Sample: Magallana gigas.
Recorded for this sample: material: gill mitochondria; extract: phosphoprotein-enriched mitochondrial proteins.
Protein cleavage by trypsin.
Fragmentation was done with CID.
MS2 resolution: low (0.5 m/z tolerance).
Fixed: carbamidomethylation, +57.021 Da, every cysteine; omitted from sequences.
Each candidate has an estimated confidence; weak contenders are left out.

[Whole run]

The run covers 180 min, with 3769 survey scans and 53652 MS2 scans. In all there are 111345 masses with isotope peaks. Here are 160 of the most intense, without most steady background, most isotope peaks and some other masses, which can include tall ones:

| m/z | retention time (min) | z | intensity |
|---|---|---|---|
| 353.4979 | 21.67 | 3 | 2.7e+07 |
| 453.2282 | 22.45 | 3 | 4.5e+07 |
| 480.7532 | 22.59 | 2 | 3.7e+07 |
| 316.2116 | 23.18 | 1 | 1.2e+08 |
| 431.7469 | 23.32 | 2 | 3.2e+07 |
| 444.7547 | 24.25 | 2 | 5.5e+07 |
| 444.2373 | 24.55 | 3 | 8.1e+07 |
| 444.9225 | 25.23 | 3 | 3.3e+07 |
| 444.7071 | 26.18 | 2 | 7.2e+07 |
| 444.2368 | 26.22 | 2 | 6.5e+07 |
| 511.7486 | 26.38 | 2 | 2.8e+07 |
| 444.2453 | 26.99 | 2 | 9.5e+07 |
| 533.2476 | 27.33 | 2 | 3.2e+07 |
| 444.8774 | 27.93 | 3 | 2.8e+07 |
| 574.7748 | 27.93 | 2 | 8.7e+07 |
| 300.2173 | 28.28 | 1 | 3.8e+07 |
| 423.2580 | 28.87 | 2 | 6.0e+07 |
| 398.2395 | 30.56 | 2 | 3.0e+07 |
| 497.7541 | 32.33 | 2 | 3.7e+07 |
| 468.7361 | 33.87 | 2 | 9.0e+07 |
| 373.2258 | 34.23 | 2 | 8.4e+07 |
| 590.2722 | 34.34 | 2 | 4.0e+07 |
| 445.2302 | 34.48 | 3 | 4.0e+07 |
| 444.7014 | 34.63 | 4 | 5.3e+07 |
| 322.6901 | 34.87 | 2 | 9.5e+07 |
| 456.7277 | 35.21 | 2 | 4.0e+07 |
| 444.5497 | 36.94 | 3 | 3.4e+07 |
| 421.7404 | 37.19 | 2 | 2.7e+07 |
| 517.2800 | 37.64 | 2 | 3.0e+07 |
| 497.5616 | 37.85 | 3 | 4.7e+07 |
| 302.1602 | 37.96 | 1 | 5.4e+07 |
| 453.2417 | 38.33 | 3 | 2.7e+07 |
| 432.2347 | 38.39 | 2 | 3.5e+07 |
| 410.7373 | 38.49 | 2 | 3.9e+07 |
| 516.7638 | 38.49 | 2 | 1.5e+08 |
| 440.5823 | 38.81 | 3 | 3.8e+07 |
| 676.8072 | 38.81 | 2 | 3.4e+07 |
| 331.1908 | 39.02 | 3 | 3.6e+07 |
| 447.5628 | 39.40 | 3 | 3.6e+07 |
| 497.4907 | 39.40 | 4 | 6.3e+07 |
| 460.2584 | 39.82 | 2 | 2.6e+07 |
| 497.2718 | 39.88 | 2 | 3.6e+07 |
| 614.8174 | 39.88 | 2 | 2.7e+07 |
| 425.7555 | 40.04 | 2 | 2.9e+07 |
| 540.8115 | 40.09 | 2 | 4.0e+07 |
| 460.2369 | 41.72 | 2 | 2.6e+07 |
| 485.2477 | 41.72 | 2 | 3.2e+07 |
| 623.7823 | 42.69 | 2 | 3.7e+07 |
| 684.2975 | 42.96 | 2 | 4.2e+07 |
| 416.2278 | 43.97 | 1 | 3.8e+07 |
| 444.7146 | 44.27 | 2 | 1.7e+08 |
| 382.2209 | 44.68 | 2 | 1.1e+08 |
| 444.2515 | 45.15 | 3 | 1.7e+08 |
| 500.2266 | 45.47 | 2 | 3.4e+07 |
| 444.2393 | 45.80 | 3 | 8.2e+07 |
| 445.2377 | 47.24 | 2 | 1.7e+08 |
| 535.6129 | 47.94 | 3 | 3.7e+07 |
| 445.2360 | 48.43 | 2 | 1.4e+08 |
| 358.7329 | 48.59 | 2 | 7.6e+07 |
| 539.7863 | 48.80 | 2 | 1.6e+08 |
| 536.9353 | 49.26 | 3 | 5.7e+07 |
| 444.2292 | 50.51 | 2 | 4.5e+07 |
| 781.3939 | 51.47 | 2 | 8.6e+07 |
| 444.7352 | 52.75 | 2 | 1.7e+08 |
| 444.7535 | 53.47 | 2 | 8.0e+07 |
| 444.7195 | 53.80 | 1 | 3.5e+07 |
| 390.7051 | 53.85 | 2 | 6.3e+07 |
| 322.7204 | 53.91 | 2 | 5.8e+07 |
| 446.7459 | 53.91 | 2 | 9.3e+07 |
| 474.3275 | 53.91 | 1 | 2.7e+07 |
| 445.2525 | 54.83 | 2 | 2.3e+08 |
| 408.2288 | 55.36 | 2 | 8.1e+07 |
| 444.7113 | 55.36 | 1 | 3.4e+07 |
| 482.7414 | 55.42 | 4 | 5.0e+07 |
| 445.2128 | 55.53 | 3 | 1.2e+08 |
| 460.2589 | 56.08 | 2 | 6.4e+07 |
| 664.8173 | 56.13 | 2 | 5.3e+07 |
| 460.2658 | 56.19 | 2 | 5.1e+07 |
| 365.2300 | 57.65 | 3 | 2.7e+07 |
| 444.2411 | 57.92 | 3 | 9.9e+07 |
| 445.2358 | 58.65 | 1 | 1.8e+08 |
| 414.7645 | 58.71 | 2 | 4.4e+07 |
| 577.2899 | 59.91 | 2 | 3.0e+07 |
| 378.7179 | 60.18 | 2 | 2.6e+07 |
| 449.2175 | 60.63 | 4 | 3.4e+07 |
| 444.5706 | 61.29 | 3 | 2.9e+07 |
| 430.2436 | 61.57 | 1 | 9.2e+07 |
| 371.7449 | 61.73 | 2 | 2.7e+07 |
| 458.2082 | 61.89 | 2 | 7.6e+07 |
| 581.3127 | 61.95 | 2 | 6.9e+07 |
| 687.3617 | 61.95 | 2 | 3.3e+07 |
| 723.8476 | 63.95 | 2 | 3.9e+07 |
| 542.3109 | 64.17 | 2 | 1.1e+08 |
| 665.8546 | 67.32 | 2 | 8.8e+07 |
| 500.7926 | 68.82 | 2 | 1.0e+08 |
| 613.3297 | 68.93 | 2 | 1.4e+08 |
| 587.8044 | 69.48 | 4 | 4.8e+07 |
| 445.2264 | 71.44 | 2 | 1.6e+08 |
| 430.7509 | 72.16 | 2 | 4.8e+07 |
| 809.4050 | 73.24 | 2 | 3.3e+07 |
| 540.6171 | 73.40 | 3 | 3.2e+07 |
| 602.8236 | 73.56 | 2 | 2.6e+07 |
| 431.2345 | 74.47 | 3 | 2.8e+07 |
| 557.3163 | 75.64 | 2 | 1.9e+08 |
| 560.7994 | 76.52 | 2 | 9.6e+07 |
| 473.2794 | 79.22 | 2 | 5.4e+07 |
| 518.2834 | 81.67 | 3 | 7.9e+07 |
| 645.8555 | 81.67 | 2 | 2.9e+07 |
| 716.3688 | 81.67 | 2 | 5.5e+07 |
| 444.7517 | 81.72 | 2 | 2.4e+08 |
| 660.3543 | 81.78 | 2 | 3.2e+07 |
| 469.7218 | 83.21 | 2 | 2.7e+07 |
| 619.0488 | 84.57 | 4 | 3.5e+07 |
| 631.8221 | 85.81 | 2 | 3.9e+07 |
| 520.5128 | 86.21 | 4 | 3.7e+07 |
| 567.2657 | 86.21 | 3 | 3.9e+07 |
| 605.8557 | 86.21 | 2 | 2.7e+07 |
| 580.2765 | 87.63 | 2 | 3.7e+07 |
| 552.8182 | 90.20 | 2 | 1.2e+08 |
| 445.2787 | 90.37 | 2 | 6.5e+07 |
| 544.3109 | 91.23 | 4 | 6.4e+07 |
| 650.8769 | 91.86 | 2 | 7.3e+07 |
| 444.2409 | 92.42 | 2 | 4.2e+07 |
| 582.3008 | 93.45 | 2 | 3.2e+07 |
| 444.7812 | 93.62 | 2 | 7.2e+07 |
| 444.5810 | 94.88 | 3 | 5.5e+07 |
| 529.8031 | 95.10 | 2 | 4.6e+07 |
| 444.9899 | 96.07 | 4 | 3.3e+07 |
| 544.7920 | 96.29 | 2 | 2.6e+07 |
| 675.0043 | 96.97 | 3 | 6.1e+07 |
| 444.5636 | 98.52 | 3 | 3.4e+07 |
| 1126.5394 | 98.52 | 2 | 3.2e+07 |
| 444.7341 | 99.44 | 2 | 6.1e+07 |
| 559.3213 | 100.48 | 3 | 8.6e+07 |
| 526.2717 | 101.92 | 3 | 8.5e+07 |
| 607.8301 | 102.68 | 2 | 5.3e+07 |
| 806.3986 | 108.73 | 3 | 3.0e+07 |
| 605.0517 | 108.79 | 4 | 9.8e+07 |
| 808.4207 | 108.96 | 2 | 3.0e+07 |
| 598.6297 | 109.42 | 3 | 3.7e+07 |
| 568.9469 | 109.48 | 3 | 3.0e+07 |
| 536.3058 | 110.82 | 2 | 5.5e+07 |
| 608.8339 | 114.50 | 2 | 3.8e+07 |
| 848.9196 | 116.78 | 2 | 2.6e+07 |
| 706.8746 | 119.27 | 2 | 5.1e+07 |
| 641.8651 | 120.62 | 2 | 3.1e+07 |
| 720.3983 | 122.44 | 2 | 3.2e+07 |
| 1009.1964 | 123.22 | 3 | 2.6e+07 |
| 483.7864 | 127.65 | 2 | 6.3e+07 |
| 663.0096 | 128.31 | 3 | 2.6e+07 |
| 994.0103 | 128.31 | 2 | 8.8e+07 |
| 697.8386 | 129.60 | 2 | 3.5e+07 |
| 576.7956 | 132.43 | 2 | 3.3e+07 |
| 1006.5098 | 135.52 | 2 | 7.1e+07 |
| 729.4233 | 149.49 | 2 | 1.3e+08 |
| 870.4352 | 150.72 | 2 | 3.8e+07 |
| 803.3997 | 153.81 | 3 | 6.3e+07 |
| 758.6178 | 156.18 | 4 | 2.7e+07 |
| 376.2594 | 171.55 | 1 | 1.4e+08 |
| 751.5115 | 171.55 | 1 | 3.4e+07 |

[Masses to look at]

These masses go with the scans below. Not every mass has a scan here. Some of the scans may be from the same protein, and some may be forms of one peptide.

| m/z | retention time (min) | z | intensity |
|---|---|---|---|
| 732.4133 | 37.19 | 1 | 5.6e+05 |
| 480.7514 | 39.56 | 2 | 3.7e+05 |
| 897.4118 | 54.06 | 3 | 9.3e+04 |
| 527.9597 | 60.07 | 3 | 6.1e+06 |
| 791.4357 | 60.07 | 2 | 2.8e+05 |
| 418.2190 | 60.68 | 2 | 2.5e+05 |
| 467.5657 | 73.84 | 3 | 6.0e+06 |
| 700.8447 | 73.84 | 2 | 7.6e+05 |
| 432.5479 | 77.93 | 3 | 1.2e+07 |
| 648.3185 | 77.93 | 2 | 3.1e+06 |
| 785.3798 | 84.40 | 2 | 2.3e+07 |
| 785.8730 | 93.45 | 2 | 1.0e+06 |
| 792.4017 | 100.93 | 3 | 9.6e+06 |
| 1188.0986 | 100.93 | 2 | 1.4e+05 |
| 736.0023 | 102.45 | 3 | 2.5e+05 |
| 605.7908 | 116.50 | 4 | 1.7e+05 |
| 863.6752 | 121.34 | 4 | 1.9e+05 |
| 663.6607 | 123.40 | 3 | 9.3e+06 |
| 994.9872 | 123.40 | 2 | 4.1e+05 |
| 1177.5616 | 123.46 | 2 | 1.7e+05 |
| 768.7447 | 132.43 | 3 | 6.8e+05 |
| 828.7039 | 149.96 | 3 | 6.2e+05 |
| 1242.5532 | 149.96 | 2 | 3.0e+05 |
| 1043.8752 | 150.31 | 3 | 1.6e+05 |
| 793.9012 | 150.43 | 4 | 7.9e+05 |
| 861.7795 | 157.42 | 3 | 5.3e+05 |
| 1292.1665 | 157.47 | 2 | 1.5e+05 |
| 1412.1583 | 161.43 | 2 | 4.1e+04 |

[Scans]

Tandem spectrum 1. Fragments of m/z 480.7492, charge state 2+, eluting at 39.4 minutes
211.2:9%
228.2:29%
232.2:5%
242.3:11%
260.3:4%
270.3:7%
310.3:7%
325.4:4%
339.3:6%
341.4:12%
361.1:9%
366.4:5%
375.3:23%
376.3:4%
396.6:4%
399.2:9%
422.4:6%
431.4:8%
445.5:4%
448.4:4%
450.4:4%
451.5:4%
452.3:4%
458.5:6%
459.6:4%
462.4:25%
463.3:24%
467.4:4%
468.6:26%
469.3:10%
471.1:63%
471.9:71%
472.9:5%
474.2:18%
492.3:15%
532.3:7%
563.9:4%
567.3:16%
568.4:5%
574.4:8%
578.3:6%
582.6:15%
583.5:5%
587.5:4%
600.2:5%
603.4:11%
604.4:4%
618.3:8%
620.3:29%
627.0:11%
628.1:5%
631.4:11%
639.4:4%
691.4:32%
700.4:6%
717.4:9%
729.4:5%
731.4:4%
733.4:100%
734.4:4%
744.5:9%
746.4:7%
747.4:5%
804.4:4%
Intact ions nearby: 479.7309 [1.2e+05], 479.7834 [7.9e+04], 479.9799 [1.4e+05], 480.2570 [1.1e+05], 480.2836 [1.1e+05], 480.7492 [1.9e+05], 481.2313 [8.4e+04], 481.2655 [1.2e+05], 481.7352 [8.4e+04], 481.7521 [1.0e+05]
Peptide call: VQLQMEGR (99%)
Peaks accounted for:
733.4,y6
471.9,precursor-18^2
620.3,y5
228.2,b2
474.2,y4-18
492.3,y4
341.4,b3
469.3,b4
211.2,b2-17
361.1,y3
431.4,y7^2
232.2,y2
729.4,b6
734.4,y6 13C
452.3,b4-17

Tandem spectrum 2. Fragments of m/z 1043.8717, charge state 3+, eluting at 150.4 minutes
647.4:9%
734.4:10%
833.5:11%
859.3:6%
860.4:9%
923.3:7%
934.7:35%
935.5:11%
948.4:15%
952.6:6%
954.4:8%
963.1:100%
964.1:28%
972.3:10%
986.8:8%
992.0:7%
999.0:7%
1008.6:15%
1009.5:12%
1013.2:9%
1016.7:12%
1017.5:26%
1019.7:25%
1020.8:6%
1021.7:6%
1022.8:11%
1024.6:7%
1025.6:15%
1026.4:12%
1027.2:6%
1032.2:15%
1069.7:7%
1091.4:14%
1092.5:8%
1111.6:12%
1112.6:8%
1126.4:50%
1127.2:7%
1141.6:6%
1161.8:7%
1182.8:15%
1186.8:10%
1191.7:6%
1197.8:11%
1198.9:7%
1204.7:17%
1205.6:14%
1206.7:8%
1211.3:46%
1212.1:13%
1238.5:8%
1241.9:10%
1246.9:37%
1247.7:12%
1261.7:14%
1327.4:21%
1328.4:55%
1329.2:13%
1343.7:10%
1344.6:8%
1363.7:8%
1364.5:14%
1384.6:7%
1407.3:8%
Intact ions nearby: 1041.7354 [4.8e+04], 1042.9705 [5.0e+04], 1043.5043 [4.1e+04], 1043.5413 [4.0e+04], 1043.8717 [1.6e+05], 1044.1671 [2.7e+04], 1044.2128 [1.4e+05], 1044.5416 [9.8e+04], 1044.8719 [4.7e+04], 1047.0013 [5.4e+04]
Peptide call: DVTSAYAGINVIGPHAPQLLYDVSGINTSR picked at isotope +1 (90%)
Peaks accounted for:
963.1,y18^2
1328.4,y25^2
1126.4,y21^2
1211.3,y23^2
1246.9,y24^2
934.7,y17^2
1019.7,y19^2
1204.7,b12
948.4,y9
1182.8,y22^2
1205.6,b12 13C
1091.4,b21^2 or b11
1261.7,b13
1111.6,y10
833.5,y8
1241.9,b24^2
734.4,y7
647.4,y6
860.4,b9-18
1112.6,y10 13C
1363.7,y26^2
1407.3,y27^2

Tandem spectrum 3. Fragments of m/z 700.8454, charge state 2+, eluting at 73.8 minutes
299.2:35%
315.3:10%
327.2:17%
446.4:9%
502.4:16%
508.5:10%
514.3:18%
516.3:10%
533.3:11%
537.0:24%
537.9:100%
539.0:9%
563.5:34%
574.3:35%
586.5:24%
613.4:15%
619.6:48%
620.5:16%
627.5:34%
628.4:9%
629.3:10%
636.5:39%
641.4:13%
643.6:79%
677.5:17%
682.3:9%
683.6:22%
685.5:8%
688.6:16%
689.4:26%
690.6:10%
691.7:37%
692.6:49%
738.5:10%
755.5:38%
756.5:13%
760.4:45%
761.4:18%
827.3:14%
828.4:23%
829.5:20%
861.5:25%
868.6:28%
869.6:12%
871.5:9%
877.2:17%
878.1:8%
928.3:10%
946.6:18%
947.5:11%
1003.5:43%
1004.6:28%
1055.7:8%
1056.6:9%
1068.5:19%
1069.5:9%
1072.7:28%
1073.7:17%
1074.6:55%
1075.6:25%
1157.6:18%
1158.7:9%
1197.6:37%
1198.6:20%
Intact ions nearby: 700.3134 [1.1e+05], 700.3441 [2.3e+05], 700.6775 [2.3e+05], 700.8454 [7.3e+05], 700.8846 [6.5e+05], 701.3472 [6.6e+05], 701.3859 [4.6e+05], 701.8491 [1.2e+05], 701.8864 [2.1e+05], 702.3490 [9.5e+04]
Peptide call: YYAGWADKIEGK (99%)
Peaks accounted for:
537.9,y10^2
1074.6,y10
619.6,y11^2
760.4,y7
1003.5,y9
691.7,precursor-18^2
1197.6,b10
299.2,a2
574.3,y5
1004.6,y9 13C
689.4,y6
1075.6,y10 13C
1198.6,b10 13C
1068.5,b9
946.6,y8
761.4,y7 13C
327.2,b2
502.4,y9^2
613.4,a5
827.3,b7
947.5,y8 13C
690.6,y6 13C
1069.5,b9 13C
446.4,y4
1056.6,y10-18

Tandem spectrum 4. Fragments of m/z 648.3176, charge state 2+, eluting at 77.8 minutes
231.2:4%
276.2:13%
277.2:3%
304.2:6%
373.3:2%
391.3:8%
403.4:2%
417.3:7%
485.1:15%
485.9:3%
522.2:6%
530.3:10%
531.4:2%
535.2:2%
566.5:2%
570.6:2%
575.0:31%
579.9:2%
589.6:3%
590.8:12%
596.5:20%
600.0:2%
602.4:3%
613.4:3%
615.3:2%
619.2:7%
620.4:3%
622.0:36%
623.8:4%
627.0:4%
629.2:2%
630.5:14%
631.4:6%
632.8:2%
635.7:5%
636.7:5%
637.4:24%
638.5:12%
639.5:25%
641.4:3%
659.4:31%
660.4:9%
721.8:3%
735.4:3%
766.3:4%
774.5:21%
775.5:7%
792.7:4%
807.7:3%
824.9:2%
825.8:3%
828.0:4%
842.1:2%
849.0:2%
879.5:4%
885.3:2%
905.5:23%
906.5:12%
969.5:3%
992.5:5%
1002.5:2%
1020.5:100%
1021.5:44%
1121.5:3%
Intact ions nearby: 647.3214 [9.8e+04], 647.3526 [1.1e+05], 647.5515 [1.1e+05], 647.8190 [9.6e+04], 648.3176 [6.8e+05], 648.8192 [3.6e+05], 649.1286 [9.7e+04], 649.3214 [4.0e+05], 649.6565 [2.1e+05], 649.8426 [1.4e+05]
Peptide call: FKDMDELIER (99%)
Peaks accounted for:
1020.5,y8
1021.5,y8 13C
659.4,y5
575.0,y9^2
639.5,precursor-18^2
637.4,b5
905.5,y7
774.5,y6
276.2,b2
906.5,y7 13C
638.5,b5 13C
530.3,y4
660.4,y5 13C
391.3,b3
775.5,y6 13C
417.3,y3
522.2,b4
304.2,y2
992.5,b8
879.5,b7
766.3,b6
641.4,y5-18
1002.5,y8-18
373.3,b3-18
531.4,y4 13C

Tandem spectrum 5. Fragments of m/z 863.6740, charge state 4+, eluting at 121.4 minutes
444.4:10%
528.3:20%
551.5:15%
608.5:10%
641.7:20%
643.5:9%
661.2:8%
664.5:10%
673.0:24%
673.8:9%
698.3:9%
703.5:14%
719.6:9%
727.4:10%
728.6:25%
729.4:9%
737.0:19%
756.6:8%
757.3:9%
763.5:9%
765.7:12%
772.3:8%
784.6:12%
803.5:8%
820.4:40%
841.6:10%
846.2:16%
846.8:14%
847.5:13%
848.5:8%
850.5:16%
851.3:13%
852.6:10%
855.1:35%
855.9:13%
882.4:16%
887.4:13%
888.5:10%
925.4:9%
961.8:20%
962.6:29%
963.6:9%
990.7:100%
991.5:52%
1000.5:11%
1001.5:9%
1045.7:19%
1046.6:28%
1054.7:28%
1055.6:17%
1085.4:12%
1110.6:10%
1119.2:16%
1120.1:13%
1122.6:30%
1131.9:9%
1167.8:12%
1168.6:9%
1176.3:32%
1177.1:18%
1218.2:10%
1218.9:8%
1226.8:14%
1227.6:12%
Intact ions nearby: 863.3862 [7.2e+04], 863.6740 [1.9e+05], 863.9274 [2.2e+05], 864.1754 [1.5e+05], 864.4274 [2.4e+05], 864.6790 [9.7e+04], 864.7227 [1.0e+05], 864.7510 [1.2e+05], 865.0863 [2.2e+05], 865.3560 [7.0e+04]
Peptide call: RTVGNPFDLTNEQGPQVDQEQTDKIMSYIK (90%)
Peaks accounted for:
990.7,y17^2
1176.3,y20^2
1054.7,y18^2
673.0,b12^2
528.3,b5
737.0,b13^2
1119.2,y19^2
882.4,y7
551.5,b10^2
1226.8,y21^2 or y10
887.4,b8
1000.5,b9
444.4,b8^2
888.5,b8 13C
772.3,b7

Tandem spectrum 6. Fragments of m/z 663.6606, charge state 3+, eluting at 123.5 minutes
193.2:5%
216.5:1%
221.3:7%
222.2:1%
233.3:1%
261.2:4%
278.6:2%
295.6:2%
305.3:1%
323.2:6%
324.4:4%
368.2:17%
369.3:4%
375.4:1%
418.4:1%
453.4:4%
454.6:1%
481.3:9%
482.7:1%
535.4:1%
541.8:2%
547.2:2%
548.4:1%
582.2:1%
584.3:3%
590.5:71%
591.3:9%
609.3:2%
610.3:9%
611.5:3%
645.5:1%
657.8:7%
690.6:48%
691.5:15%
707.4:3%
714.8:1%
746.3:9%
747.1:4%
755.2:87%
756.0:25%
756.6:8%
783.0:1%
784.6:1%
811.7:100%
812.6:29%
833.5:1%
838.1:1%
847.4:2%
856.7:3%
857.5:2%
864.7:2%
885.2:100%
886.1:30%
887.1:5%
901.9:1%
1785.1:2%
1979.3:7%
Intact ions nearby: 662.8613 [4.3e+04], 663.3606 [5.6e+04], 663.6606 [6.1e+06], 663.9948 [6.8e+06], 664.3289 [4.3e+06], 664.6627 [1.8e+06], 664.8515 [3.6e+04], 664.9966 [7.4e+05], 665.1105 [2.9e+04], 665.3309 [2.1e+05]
Peptide call: GYFIEPTVFADVKDEMK (99%)
Peaks accounted for:
811.7,y14^2
885.2,y15^2
755.2,y13^2
590.5,y15^3
690.6,y12^2
368.2,b3
746.3,y13-18^2 or y13-17^2
610.3,b5
481.3,b4
221.3,b2
657.8,precursor-18^3
193.2,a2
453.4,a4
369.3,b3 13C
261.2,y2-17
707.4,b6
856.7,b15^2
611.5,b5 13C
864.7,y7

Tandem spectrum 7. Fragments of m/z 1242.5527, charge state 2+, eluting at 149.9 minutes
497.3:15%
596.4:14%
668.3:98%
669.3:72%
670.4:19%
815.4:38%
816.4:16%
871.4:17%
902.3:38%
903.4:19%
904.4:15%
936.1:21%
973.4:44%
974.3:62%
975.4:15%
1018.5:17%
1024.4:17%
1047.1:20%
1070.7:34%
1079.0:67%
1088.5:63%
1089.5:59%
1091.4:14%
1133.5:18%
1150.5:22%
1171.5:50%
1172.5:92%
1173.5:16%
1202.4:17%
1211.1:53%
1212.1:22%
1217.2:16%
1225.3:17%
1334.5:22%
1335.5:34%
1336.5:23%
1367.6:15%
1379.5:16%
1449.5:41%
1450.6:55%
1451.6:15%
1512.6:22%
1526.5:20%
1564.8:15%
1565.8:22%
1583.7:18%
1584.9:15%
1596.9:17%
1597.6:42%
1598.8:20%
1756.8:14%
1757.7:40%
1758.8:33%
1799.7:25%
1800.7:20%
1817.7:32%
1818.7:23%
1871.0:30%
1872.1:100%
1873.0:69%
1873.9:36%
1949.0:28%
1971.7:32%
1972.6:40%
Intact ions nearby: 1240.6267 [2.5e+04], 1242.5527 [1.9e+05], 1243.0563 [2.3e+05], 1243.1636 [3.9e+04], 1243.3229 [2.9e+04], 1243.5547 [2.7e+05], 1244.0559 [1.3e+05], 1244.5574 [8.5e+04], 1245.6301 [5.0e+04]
Peptide call: AGTVWVNCFDVFDASM(ox)PFGGYK (90%)
Peaks accounted for:
668.3,y6
1088.5,y10
973.4,y9
1449.5,y13
815.4,y7
902.3,y8
1799.7,b16-17
1150.5,b10
1334.5,y12
936.1,y16^2
1800.7,b16-17 13C
903.4,y8 13C
1133.5,b10-17
1018.5,b9-17
1596.9,y14
871.4,b8-17
816.4,y7 13C
1379.5,b12-17
497.3,b5-18
1756.8,y15

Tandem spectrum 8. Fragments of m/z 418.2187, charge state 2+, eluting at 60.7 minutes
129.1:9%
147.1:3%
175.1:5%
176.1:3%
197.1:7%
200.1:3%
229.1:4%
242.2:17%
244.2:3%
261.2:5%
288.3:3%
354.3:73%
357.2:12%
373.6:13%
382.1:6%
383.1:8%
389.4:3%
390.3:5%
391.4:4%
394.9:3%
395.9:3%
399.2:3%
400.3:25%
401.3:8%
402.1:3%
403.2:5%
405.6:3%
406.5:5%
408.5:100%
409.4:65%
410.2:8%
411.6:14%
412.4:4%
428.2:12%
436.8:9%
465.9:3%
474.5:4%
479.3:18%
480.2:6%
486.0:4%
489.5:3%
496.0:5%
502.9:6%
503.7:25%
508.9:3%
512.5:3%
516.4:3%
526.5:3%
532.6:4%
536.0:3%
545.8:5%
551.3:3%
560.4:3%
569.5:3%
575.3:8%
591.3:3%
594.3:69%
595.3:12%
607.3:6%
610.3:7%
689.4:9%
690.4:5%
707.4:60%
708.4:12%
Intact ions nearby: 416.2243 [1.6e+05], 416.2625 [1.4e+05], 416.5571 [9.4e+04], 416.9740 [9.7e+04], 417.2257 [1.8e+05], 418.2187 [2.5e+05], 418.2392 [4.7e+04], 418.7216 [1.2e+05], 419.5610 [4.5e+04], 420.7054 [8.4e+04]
Peptide call: GALDAFNK (99%)
Peaks accounted for:
354.3,y6^2
594.3,y5
707.4,y6
479.3,y4
242.2,b3
357.2,b4
708.4,y6 13C
428.2,b5
595.3,y5 13C
129.1,b2
689.4,b7 or y6-18
575.3,b6
480.2,y4 13C
261.2,y2
147.1,y1
244.2,y2-17

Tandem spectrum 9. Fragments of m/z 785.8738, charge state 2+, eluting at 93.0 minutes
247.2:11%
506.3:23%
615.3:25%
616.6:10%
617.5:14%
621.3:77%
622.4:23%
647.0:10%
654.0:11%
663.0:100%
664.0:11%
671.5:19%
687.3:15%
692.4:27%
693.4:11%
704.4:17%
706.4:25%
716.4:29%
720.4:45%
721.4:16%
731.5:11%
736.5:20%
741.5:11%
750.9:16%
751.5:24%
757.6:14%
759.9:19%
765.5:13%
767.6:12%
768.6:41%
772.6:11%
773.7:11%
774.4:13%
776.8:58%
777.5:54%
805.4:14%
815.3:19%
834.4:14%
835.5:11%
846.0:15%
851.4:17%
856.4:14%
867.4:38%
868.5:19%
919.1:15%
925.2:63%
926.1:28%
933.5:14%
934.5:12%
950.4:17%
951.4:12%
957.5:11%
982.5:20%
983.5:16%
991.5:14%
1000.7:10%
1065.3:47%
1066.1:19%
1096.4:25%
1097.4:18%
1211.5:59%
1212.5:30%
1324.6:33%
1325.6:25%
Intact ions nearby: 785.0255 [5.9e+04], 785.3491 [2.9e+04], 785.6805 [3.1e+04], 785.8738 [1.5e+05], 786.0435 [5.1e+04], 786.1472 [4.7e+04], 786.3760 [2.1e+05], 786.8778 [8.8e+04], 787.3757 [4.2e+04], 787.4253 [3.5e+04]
Peptide call: VFIN(deam)NDFVDSQSGK (70%) / VFINN(deam)DFVDSQSGK (25%)
Positional isomers that this scan does not fully resolve.
Peaks accounted for (first sequence):
663.0,y12^2
621.3,y6
1211.5,y11
776.8,precursor-18^2
720.4,y7
867.4,y8
1324.6,y12
1212.5,y11 13C
1325.6,y12 13C
1096.4,y10
622.4,y6 13C
506.3,y5
736.5,y13^2
982.5,y9
868.5,y8 13C
1097.4,y10 13C
950.4,b8
704.4,b6
851.4,b7
721.4,y7 13C
983.5,y9 13C
687.3,b6-17
834.4,b7-17
933.5,b8-17
951.4,b8 13C
247.2,b2

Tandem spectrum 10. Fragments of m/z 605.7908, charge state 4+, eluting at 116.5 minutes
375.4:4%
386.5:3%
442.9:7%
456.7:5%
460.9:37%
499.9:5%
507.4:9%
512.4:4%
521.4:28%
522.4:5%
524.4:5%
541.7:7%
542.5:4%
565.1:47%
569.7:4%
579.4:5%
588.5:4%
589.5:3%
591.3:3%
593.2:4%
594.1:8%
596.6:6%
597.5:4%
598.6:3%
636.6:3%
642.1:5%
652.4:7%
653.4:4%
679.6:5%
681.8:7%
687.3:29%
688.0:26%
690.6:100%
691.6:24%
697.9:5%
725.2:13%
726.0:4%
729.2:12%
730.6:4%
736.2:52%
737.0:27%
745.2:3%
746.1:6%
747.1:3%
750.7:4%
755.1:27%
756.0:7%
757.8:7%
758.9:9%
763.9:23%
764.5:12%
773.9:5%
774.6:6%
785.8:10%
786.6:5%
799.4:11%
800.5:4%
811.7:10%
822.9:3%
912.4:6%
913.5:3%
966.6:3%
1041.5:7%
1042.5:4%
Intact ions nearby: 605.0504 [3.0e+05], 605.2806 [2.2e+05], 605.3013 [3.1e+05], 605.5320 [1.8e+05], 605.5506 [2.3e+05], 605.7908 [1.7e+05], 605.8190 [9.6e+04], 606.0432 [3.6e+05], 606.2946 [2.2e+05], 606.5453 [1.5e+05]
Relative to scan 6, this peptide measures about 431.17 Da heavier. Shared peaks include that scan's y12^2, y13^2 and y14^2. Moved by the same mass: scan 6's b2 to 652.4 (b6 here), b3 to 799.4 (b7 here), b4 to 912.4 (b8 here), b5 to 1041.5 (b9 here).
Peptide call: MGDKGYFIEPTVFADVKDEMK (99%)
Peaks accounted for:
690.6,y12^2
460.9,y12^3
521.4,b9^2
755.1,y13^2
763.9,y20^3
799.4,b7
811.7,y14^2
758.9,b20^3
652.4,b6
1041.5,b9
912.4,b8
800.5,b7 13C
1042.5,b9 13C
653.4,b6 13C
966.6,y16^2
913.5,b8 13C
591.3,y10^2

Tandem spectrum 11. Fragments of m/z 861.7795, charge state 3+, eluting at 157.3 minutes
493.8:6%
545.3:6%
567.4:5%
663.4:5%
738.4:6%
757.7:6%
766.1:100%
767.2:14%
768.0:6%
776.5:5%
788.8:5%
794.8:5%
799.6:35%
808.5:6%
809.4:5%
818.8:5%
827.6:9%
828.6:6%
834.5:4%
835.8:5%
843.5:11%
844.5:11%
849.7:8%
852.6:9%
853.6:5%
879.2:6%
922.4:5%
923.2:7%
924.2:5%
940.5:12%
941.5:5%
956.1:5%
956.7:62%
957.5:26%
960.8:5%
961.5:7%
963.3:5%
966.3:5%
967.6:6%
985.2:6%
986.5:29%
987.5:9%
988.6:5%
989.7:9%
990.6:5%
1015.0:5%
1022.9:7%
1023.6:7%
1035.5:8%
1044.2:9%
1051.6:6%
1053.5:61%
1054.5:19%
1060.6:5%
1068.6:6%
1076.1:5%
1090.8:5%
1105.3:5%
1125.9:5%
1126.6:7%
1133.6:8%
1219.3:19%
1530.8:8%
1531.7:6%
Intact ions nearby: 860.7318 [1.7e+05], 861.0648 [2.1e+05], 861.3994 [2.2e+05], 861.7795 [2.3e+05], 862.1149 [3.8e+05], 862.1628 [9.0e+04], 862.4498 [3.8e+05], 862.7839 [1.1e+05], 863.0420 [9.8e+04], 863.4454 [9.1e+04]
Peptide call: EPVGVCGQIIPWNFPLLMQAWK (90%)
Peaks accounted for:
766.1,y12^2
1053.5,b10
799.6,b14^2
986.5,y8
1219.3,b21^2
1054.5,b10 13C
940.5,b9
987.5,y8 13C
1133.6,y9
1530.8,y12
1035.5,b10-18
1051.6,y17^2
879.2,y14^2
493.8,y8^2
1531.7,y12 13C
941.5,b9 13C
663.4,y5
922.4,b9-18
776.5,y6

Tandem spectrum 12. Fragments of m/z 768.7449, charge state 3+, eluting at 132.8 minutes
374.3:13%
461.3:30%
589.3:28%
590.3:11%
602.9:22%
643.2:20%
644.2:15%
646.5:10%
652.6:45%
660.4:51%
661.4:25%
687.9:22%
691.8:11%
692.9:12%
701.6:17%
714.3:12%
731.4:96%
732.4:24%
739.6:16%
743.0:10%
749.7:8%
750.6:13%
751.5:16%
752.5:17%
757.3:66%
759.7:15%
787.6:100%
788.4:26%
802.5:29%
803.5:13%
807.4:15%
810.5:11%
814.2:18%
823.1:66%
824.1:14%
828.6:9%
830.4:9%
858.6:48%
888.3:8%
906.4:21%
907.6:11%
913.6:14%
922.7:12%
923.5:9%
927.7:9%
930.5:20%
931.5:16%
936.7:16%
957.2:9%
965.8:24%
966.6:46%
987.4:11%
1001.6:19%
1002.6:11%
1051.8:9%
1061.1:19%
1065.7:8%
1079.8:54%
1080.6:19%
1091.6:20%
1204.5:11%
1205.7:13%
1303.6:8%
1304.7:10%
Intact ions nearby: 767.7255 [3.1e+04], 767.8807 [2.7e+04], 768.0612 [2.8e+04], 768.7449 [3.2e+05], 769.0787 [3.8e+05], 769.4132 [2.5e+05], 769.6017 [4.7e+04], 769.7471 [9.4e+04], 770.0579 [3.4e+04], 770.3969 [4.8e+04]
Peptide call: LAFTGSTEVGQIVAQAAAQSNLK (99%)
Peaks accounted for:
787.6,b16^2
731.4,y7
823.1,b17^2
1079.8,b22^2
660.4,y6
858.6,b18^2
652.6,b13^2
461.3,y4
802.5,y8
589.3,y5
661.4,y6 13C
732.4,y7 13C
602.9,b12^2
687.9,b14^2
906.4,b9
1091.6,b11
930.5,y9
1001.6,y10
814.2,y16^2 or b17-18^2
936.7,y19^2
807.4,b8
374.3,y3
803.5,y8 13C
922.7,b19^2
590.3,y5 13C
907.6,b9 13C
987.4,y20^2
1002.6,y10 13C
743.0,b15-18^2
957.2,b20-18^2
1303.6,b13
749.7,y15^2

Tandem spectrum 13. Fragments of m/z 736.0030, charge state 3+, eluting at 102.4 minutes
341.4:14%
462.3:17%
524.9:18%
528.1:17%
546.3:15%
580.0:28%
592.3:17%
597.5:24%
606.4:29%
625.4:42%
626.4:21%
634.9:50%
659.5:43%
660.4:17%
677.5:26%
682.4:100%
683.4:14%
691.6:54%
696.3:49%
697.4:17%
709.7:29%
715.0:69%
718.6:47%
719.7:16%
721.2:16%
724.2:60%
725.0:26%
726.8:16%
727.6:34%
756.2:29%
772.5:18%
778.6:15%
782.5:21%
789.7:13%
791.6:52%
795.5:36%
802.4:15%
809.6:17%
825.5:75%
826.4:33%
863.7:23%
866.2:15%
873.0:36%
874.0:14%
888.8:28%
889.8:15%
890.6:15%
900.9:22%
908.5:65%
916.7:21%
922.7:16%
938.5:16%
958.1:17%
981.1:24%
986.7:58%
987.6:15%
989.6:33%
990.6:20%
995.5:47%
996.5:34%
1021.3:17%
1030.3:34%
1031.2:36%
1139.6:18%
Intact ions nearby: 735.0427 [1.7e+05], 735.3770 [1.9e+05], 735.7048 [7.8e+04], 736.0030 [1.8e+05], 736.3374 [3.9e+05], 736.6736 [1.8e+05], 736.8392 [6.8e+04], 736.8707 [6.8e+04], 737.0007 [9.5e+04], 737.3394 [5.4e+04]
Peptide call: M(ox)SGN(deam)GRELGEYGLEAYSEVK (85%) / none of these (15%)
Peaks accounted for:
825.5,y7
986.7,y18^2
691.6,b13^2
791.6,b15^2
634.9,b12^2
696.3,y6
995.5,y9
625.4,y5
873.0,b16^2
1030.3,y19^2 or b19^2
996.5,y9 13C
826.4,y7 13C
606.4,b11^2
756.2,b14^2
580.0,y10^2
981.1,b18^2
597.5,b11-18^2
900.9,y16^2
782.5,b15-18^2
916.7,b17^2
626.4,y5 13C
524.9,b10^2
462.3,y4
958.1,y17^2
697.4,y6 13C
938.5,y8

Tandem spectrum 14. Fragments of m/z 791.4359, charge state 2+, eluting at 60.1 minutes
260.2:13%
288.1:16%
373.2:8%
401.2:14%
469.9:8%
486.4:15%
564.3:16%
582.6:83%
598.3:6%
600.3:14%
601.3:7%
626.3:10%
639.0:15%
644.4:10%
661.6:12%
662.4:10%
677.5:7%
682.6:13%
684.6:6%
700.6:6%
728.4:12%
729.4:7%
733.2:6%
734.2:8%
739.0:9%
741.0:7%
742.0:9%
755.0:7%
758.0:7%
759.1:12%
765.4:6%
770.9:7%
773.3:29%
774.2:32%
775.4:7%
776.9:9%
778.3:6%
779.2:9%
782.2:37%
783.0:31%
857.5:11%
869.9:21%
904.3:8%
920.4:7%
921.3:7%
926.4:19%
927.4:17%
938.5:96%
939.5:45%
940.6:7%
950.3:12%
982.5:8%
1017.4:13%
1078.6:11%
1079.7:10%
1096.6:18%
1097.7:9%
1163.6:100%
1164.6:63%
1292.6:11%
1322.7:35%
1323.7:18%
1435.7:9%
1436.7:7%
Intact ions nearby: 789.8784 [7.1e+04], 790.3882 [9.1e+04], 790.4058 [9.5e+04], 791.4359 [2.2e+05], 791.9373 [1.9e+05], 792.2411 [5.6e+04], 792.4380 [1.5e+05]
Peptide call: MSSLPQPIKNPEIK (99%)
Peaks accounted for:
1163.6,y10
938.5,y8
582.6,y10^2
1164.6,y10 13C
939.5,y8 13C
782.2,precursor-18^2
1322.7,b12
1096.6,b10
1323.7,b12 13C
288.1,b3-18
486.4,y4
639.0,y11^2
401.2,b4-18
600.3,y5
682.6,y12^2
260.2,y2
728.4,y6
1078.6,b10-18
626.3,b6-18
644.4,b6
1097.7,b10 13C
1435.7,b13
982.5,b9
469.9,y8^2
920.4,y8-18
601.3,y5 13C
729.4,y6 13C
1436.7,b13 13C

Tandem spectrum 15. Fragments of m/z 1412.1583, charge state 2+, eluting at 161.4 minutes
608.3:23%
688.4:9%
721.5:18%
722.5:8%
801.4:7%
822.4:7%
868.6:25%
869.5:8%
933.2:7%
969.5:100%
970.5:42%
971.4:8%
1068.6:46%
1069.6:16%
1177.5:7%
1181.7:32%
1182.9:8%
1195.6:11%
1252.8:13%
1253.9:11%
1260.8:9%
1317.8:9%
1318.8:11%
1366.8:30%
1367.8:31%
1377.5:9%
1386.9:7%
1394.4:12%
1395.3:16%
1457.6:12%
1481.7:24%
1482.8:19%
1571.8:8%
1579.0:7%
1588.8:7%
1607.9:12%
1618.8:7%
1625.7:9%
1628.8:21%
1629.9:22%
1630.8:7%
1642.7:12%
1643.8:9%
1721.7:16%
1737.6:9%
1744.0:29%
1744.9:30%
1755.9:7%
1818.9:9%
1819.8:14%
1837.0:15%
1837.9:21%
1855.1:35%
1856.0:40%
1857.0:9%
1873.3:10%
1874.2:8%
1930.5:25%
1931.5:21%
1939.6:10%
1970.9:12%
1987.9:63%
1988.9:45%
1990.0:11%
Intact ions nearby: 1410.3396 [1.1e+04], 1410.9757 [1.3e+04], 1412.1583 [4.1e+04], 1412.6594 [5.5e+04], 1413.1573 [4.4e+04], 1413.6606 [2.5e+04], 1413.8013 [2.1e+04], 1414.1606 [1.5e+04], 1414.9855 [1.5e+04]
Peptide call: unassigned

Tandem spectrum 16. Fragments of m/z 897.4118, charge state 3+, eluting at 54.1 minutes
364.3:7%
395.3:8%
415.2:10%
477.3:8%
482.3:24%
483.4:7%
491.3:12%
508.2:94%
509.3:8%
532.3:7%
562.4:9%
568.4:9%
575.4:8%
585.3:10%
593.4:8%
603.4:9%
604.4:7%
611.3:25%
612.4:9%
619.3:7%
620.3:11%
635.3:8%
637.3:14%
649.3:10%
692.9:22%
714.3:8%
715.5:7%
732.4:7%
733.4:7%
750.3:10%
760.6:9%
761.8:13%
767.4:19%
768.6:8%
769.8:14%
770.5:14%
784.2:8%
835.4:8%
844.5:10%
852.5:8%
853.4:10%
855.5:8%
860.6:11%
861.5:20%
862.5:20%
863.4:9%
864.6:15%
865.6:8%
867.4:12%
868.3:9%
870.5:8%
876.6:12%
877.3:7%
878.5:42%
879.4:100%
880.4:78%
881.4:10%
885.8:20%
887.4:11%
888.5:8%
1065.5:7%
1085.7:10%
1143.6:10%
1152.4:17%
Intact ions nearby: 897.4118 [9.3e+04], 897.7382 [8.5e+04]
Peptide call: SGPGGPHSPLYSSSNLSNSSQGADMQK (75%) / none of these (25%)
Peaks accounted for:
861.5,b18-18^2
1152.4,y11
864.6,y8
769.8,b16^2
887.4,b10
1085.7,b23^2
649.3,y6
865.6,y8 13C
870.5,b18^2
888.5,b10 13C
575.4,y5-17
1065.5,y10

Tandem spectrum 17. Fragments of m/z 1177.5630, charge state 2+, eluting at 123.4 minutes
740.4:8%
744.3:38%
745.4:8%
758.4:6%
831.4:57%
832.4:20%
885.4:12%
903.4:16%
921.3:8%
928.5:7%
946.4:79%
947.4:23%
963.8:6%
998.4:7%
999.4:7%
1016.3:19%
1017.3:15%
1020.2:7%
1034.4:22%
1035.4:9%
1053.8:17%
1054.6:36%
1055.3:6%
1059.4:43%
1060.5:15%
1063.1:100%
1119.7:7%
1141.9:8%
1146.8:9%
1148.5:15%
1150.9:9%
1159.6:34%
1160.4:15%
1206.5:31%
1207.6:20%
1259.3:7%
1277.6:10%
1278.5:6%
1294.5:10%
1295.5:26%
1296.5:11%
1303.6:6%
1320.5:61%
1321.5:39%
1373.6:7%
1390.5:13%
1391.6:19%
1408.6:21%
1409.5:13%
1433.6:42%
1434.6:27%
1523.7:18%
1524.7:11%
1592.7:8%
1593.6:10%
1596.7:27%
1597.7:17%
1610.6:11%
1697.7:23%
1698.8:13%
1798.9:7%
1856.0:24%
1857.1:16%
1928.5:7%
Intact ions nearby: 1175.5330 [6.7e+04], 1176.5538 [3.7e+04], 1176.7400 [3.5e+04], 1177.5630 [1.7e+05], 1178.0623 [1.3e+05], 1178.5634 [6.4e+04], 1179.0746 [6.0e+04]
Peptide call: DNPTAGTTYLNFIDSPNTDAVK (99%)
Peaks accounted for:
1063.1,y20^2
946.4,y9
1320.5,y12
831.4,y8
1059.4,y10
1433.6,y13
1321.5,y12 13C
744.3,y7
1206.5,y11
1596.7,y14
1434.6,y13 13C
1295.5,b12
947.4,y9 13C
1697.7,y15
1034.4,b10
1408.6,b13
1207.6,y11 13C
832.4,y8 13C
1391.6,b13-17
1016.3,b10-18
1523.7,b14
1597.7,y14 13C
903.4,b9-18
1148.5,b11
1060.5,y10 13C
1698.8,y15 13C
1409.5,b13 13C
1390.5,b13-18
1610.6,b15
1296.5,b12 13C
1524.7,b14 13C
1593.6,b15-17
1035.4,b10 13C
740.4,b8-18
921.3,b9
1592.7,b15-18
745.4,y7 13C
1798.9,y16
1303.6,y12-17
963.8,y18^2
758.4,b8

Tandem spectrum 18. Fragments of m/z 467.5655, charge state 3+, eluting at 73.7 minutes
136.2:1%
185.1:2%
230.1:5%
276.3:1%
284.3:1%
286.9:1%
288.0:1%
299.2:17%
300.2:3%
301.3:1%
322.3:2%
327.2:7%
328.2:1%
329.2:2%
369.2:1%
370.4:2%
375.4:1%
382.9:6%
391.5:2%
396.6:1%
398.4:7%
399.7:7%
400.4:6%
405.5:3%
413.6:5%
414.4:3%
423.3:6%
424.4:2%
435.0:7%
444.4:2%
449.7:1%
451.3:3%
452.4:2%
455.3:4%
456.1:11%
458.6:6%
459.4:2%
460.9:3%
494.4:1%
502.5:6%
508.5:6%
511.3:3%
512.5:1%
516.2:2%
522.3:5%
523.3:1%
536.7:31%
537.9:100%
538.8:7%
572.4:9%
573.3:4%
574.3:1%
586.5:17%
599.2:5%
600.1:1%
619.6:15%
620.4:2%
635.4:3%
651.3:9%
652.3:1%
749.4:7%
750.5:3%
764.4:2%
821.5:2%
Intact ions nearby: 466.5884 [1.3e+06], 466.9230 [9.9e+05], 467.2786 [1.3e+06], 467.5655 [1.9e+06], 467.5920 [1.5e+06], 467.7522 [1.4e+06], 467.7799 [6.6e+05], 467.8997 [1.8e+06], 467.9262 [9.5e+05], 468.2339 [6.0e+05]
The same neutral mass as scan 3, at another charge and at about the same time. Recurring here: that scan's b2, y9^2, y10^2 and y11^2.
Peptide call: YYAGWADKIEGK (95%)
Peaks accounted for:
537.9,y10^2
299.2,a2
619.6,y11^2
327.2,b2
398.4,b3
502.5,y9^2
455.3,b4

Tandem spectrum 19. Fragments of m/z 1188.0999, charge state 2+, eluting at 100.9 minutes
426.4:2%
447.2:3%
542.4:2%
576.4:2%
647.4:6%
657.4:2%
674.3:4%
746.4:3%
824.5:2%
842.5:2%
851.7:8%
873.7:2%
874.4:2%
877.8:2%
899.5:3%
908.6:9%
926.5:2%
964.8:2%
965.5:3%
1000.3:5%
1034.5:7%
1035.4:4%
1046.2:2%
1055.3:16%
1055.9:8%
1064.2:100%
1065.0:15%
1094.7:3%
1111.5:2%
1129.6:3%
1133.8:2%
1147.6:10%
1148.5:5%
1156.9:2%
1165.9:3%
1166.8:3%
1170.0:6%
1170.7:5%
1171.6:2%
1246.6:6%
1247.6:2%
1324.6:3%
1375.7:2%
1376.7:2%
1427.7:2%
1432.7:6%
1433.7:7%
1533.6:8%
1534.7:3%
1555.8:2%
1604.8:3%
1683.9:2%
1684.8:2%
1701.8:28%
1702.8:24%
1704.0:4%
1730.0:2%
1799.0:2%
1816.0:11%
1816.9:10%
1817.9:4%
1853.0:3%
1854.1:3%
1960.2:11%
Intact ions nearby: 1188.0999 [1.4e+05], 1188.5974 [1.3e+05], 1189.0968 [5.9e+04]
Peptide call: TFPTINPATGEVICQVAEGDKK (99%)
Peaks accounted for:
1064.2,y20^2
1701.8,y16
1702.8,y16 13C
1055.3,y20-18^2
1816.0,y17
1147.6,y10
1816.9,y17 13C
908.6,y17^2
1533.6,y14
1034.5,y9
1432.7,y13
647.4,y6
1246.6,y11
1148.5,y10 13C
1035.4,y9 13C
674.3,b6
899.5,y17-18^2
1604.8,y15
1534.7,y14 13C
746.4,y7
1683.9,y16-18
1799.0,y17-17
1247.6,y11 13C
1111.5,b11-18
1375.7,y12
926.5,b9-17
657.4,b6-17
842.5,b8
874.4,y8
576.4,y5
824.5,b8-18

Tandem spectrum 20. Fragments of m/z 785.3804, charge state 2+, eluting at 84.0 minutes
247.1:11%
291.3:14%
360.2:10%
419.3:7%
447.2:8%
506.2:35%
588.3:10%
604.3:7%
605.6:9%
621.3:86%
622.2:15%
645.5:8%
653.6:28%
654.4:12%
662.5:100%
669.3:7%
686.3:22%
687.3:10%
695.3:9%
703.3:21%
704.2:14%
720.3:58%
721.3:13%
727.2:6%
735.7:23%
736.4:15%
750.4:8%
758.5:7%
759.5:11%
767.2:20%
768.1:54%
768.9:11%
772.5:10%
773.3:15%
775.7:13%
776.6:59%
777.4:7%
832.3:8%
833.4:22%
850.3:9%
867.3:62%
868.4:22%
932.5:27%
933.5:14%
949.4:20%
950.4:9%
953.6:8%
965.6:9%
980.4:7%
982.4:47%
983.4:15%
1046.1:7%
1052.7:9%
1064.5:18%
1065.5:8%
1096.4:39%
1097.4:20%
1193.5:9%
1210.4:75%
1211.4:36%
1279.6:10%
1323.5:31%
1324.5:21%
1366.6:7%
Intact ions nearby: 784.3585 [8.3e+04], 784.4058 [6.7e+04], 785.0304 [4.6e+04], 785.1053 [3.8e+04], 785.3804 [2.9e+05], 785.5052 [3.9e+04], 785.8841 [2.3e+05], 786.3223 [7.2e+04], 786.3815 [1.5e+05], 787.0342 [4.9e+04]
Peptide call: VFINNDFVDSQSGK (99%)
Peaks accounted for:
662.5,y12^2
621.3,y6
1210.4,y11
867.3,y8
776.6,precursor-18^2
720.3,y7
982.4,y9
1096.4,y10
1211.4,y11 13C
506.2,y5
1323.5,y12
932.5,b8-17
735.7,y13^2
833.4,b7-17
686.3,b6-17
868.4,y8 13C
703.3,b6
1324.5,y12 13C
949.4,b8
1097.4,y10 13C
1064.5,b9
622.2,y6 13C
983.4,y9 13C
933.5,b8-17 13C
721.3,y7 13C
247.1,b2
687.3,b6-17 13C
360.2,b3
588.3,b5
1279.6,b11
1193.5,y11-17
850.3,b7
950.4,b8 13C
1065.5,b9 13C
832.3,b7-18
604.3,y6-17
1366.6,b12
419.3,y4

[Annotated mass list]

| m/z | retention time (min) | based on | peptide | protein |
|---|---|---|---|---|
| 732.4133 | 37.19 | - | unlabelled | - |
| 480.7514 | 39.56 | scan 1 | VQLQMEGR | Mitochondrial uncoupling protein 4 (A0A8W8NU25) |
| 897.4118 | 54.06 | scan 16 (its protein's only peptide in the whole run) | SGPGGPHSPLYSSSNLSNSSQGADMQK (uncertain) | RING finger protein unkempt-like protein (A0A8W8MCI7), if the peptide is right (rests on one peptide) |
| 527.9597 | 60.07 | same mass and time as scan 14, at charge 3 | MSSLPQPIKNPEIK | aldehyde dehydrogenase (NAD(+)) (K1QNT7) |
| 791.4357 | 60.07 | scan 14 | MSSLPQPIKNPEIK | aldehyde dehydrogenase (NAD(+)) (K1QNT7) |
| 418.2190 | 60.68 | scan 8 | GALDAFNK | Mitochondrial uncoupling protein 4 (A0A8W8NU25) |
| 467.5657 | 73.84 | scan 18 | YYAGWADKIEGK | aldehyde dehydrogenase (NAD(+)) (K1QNT7) |
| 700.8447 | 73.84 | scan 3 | YYAGWADKIEGK | aldehyde dehydrogenase (NAD(+)) (K1QNT7) |
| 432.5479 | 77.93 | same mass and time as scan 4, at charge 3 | FKDMDELIER | aldehyde dehydrogenase (NAD(+)) (K1QNT7) |
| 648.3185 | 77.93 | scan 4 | FKDMDELIER | aldehyde dehydrogenase (NAD(+)) (K1QNT7) |
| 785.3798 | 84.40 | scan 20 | VFINNDFVDSQSGK | aldehyde dehydrogenase (NAD(+)) (K1QNT7) |
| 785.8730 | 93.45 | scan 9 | VFIN(deam)NDFVDSQSGK (site uncertain) | aldehyde dehydrogenase (NAD(+)) (K1QNT7) |
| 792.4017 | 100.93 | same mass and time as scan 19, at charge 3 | TFPTINPATGEVICQVAEGDKK | aldehyde dehydrogenase (NAD(+)) (K1QNT7) |
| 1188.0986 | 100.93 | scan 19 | TFPTINPATGEVICQVAEGDKK | aldehyde dehydrogenase (NAD(+)) (K1QNT7) |
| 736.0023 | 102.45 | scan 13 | M(ox)SGN(deam)GRELGEYGLEAYSEVK | aldehyde dehydrogenase (NAD(+)) (K1QNT7) |
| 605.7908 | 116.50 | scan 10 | MGDKGYFIEPTVFADVKDEMK | aldehyde dehydrogenase (NAD(+)) (K1QNT7) |
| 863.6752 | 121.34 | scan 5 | RTVGNPFDLTNEQGPQVDQEQTDKIMSYIK | aldehyde dehydrogenase (NAD(+)) (K1QNT7) |
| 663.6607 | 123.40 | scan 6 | GYFIEPTVFADVKDEMK | aldehyde dehydrogenase (NAD(+)) (K1QNT7) |
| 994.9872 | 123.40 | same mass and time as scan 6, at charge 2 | GYFIEPTVFADVKDEMK | aldehyde dehydrogenase (NAD(+)) (K1QNT7) |
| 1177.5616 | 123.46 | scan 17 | DNPTAGTTYLNFIDSPNTDAVK | FAD-binding FR-type domain-containing protein (A0A8W8JC22) |
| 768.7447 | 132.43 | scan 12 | LAFTGSTEVGQIVAQAAAQSNLK | aldehyde dehydrogenase (NAD(+)) (K1QNT7) |
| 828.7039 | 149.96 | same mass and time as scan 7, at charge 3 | AGTVWVNCFDVFDASM(ox)PFGGYK | aldehyde dehydrogenase (NAD(+)) (K1QNT7) |
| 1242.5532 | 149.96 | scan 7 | AGTVWVNCFDVFDASM(ox)PFGGYK | aldehyde dehydrogenase (NAD(+)) (K1QNT7) |
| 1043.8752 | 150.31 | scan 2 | DVTSAYAGINVIGPHAPQLLYDVSGINTSR picked at isotope +1 | Pyruvate dehydrogenase phosphatase regulatory subunit, mitochondrial (A0A8W8K5Y5) |
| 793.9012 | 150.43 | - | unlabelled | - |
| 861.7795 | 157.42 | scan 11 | EPVGVCGQIIPWNFPLLMQAWK | aldehyde dehydrogenase (NAD(+)) (K1QNT7) |
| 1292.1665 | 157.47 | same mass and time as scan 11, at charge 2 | EPVGVCGQIIPWNFPLLMQAWK | aldehyde dehydrogenase (NAD(+)) (K1QNT7) |
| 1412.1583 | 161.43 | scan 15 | unlabelled | - |

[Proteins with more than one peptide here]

- Scans 1 and 8: 2 peptides of Mitochondrial uncoupling protein 4 (A0A8W8NU25, Magallana gigas). These scans cover residues 146-153 and 165-172 of its 315 residues.
- Scans 3, 4, 5, 6, 7, 9, 10, 11, 12, 13, 14, 18, 19 and 20: 12 peptides of aldehyde dehydrogenase (NAD(+)) (CGI_10012671, K1QNT7, Magallana gigas). These scans cover residues 24-37, 41-76, 150-161, 176-197, 260-282, 348-377, 393-413, 429-438 and 467-508 of its 519 residues.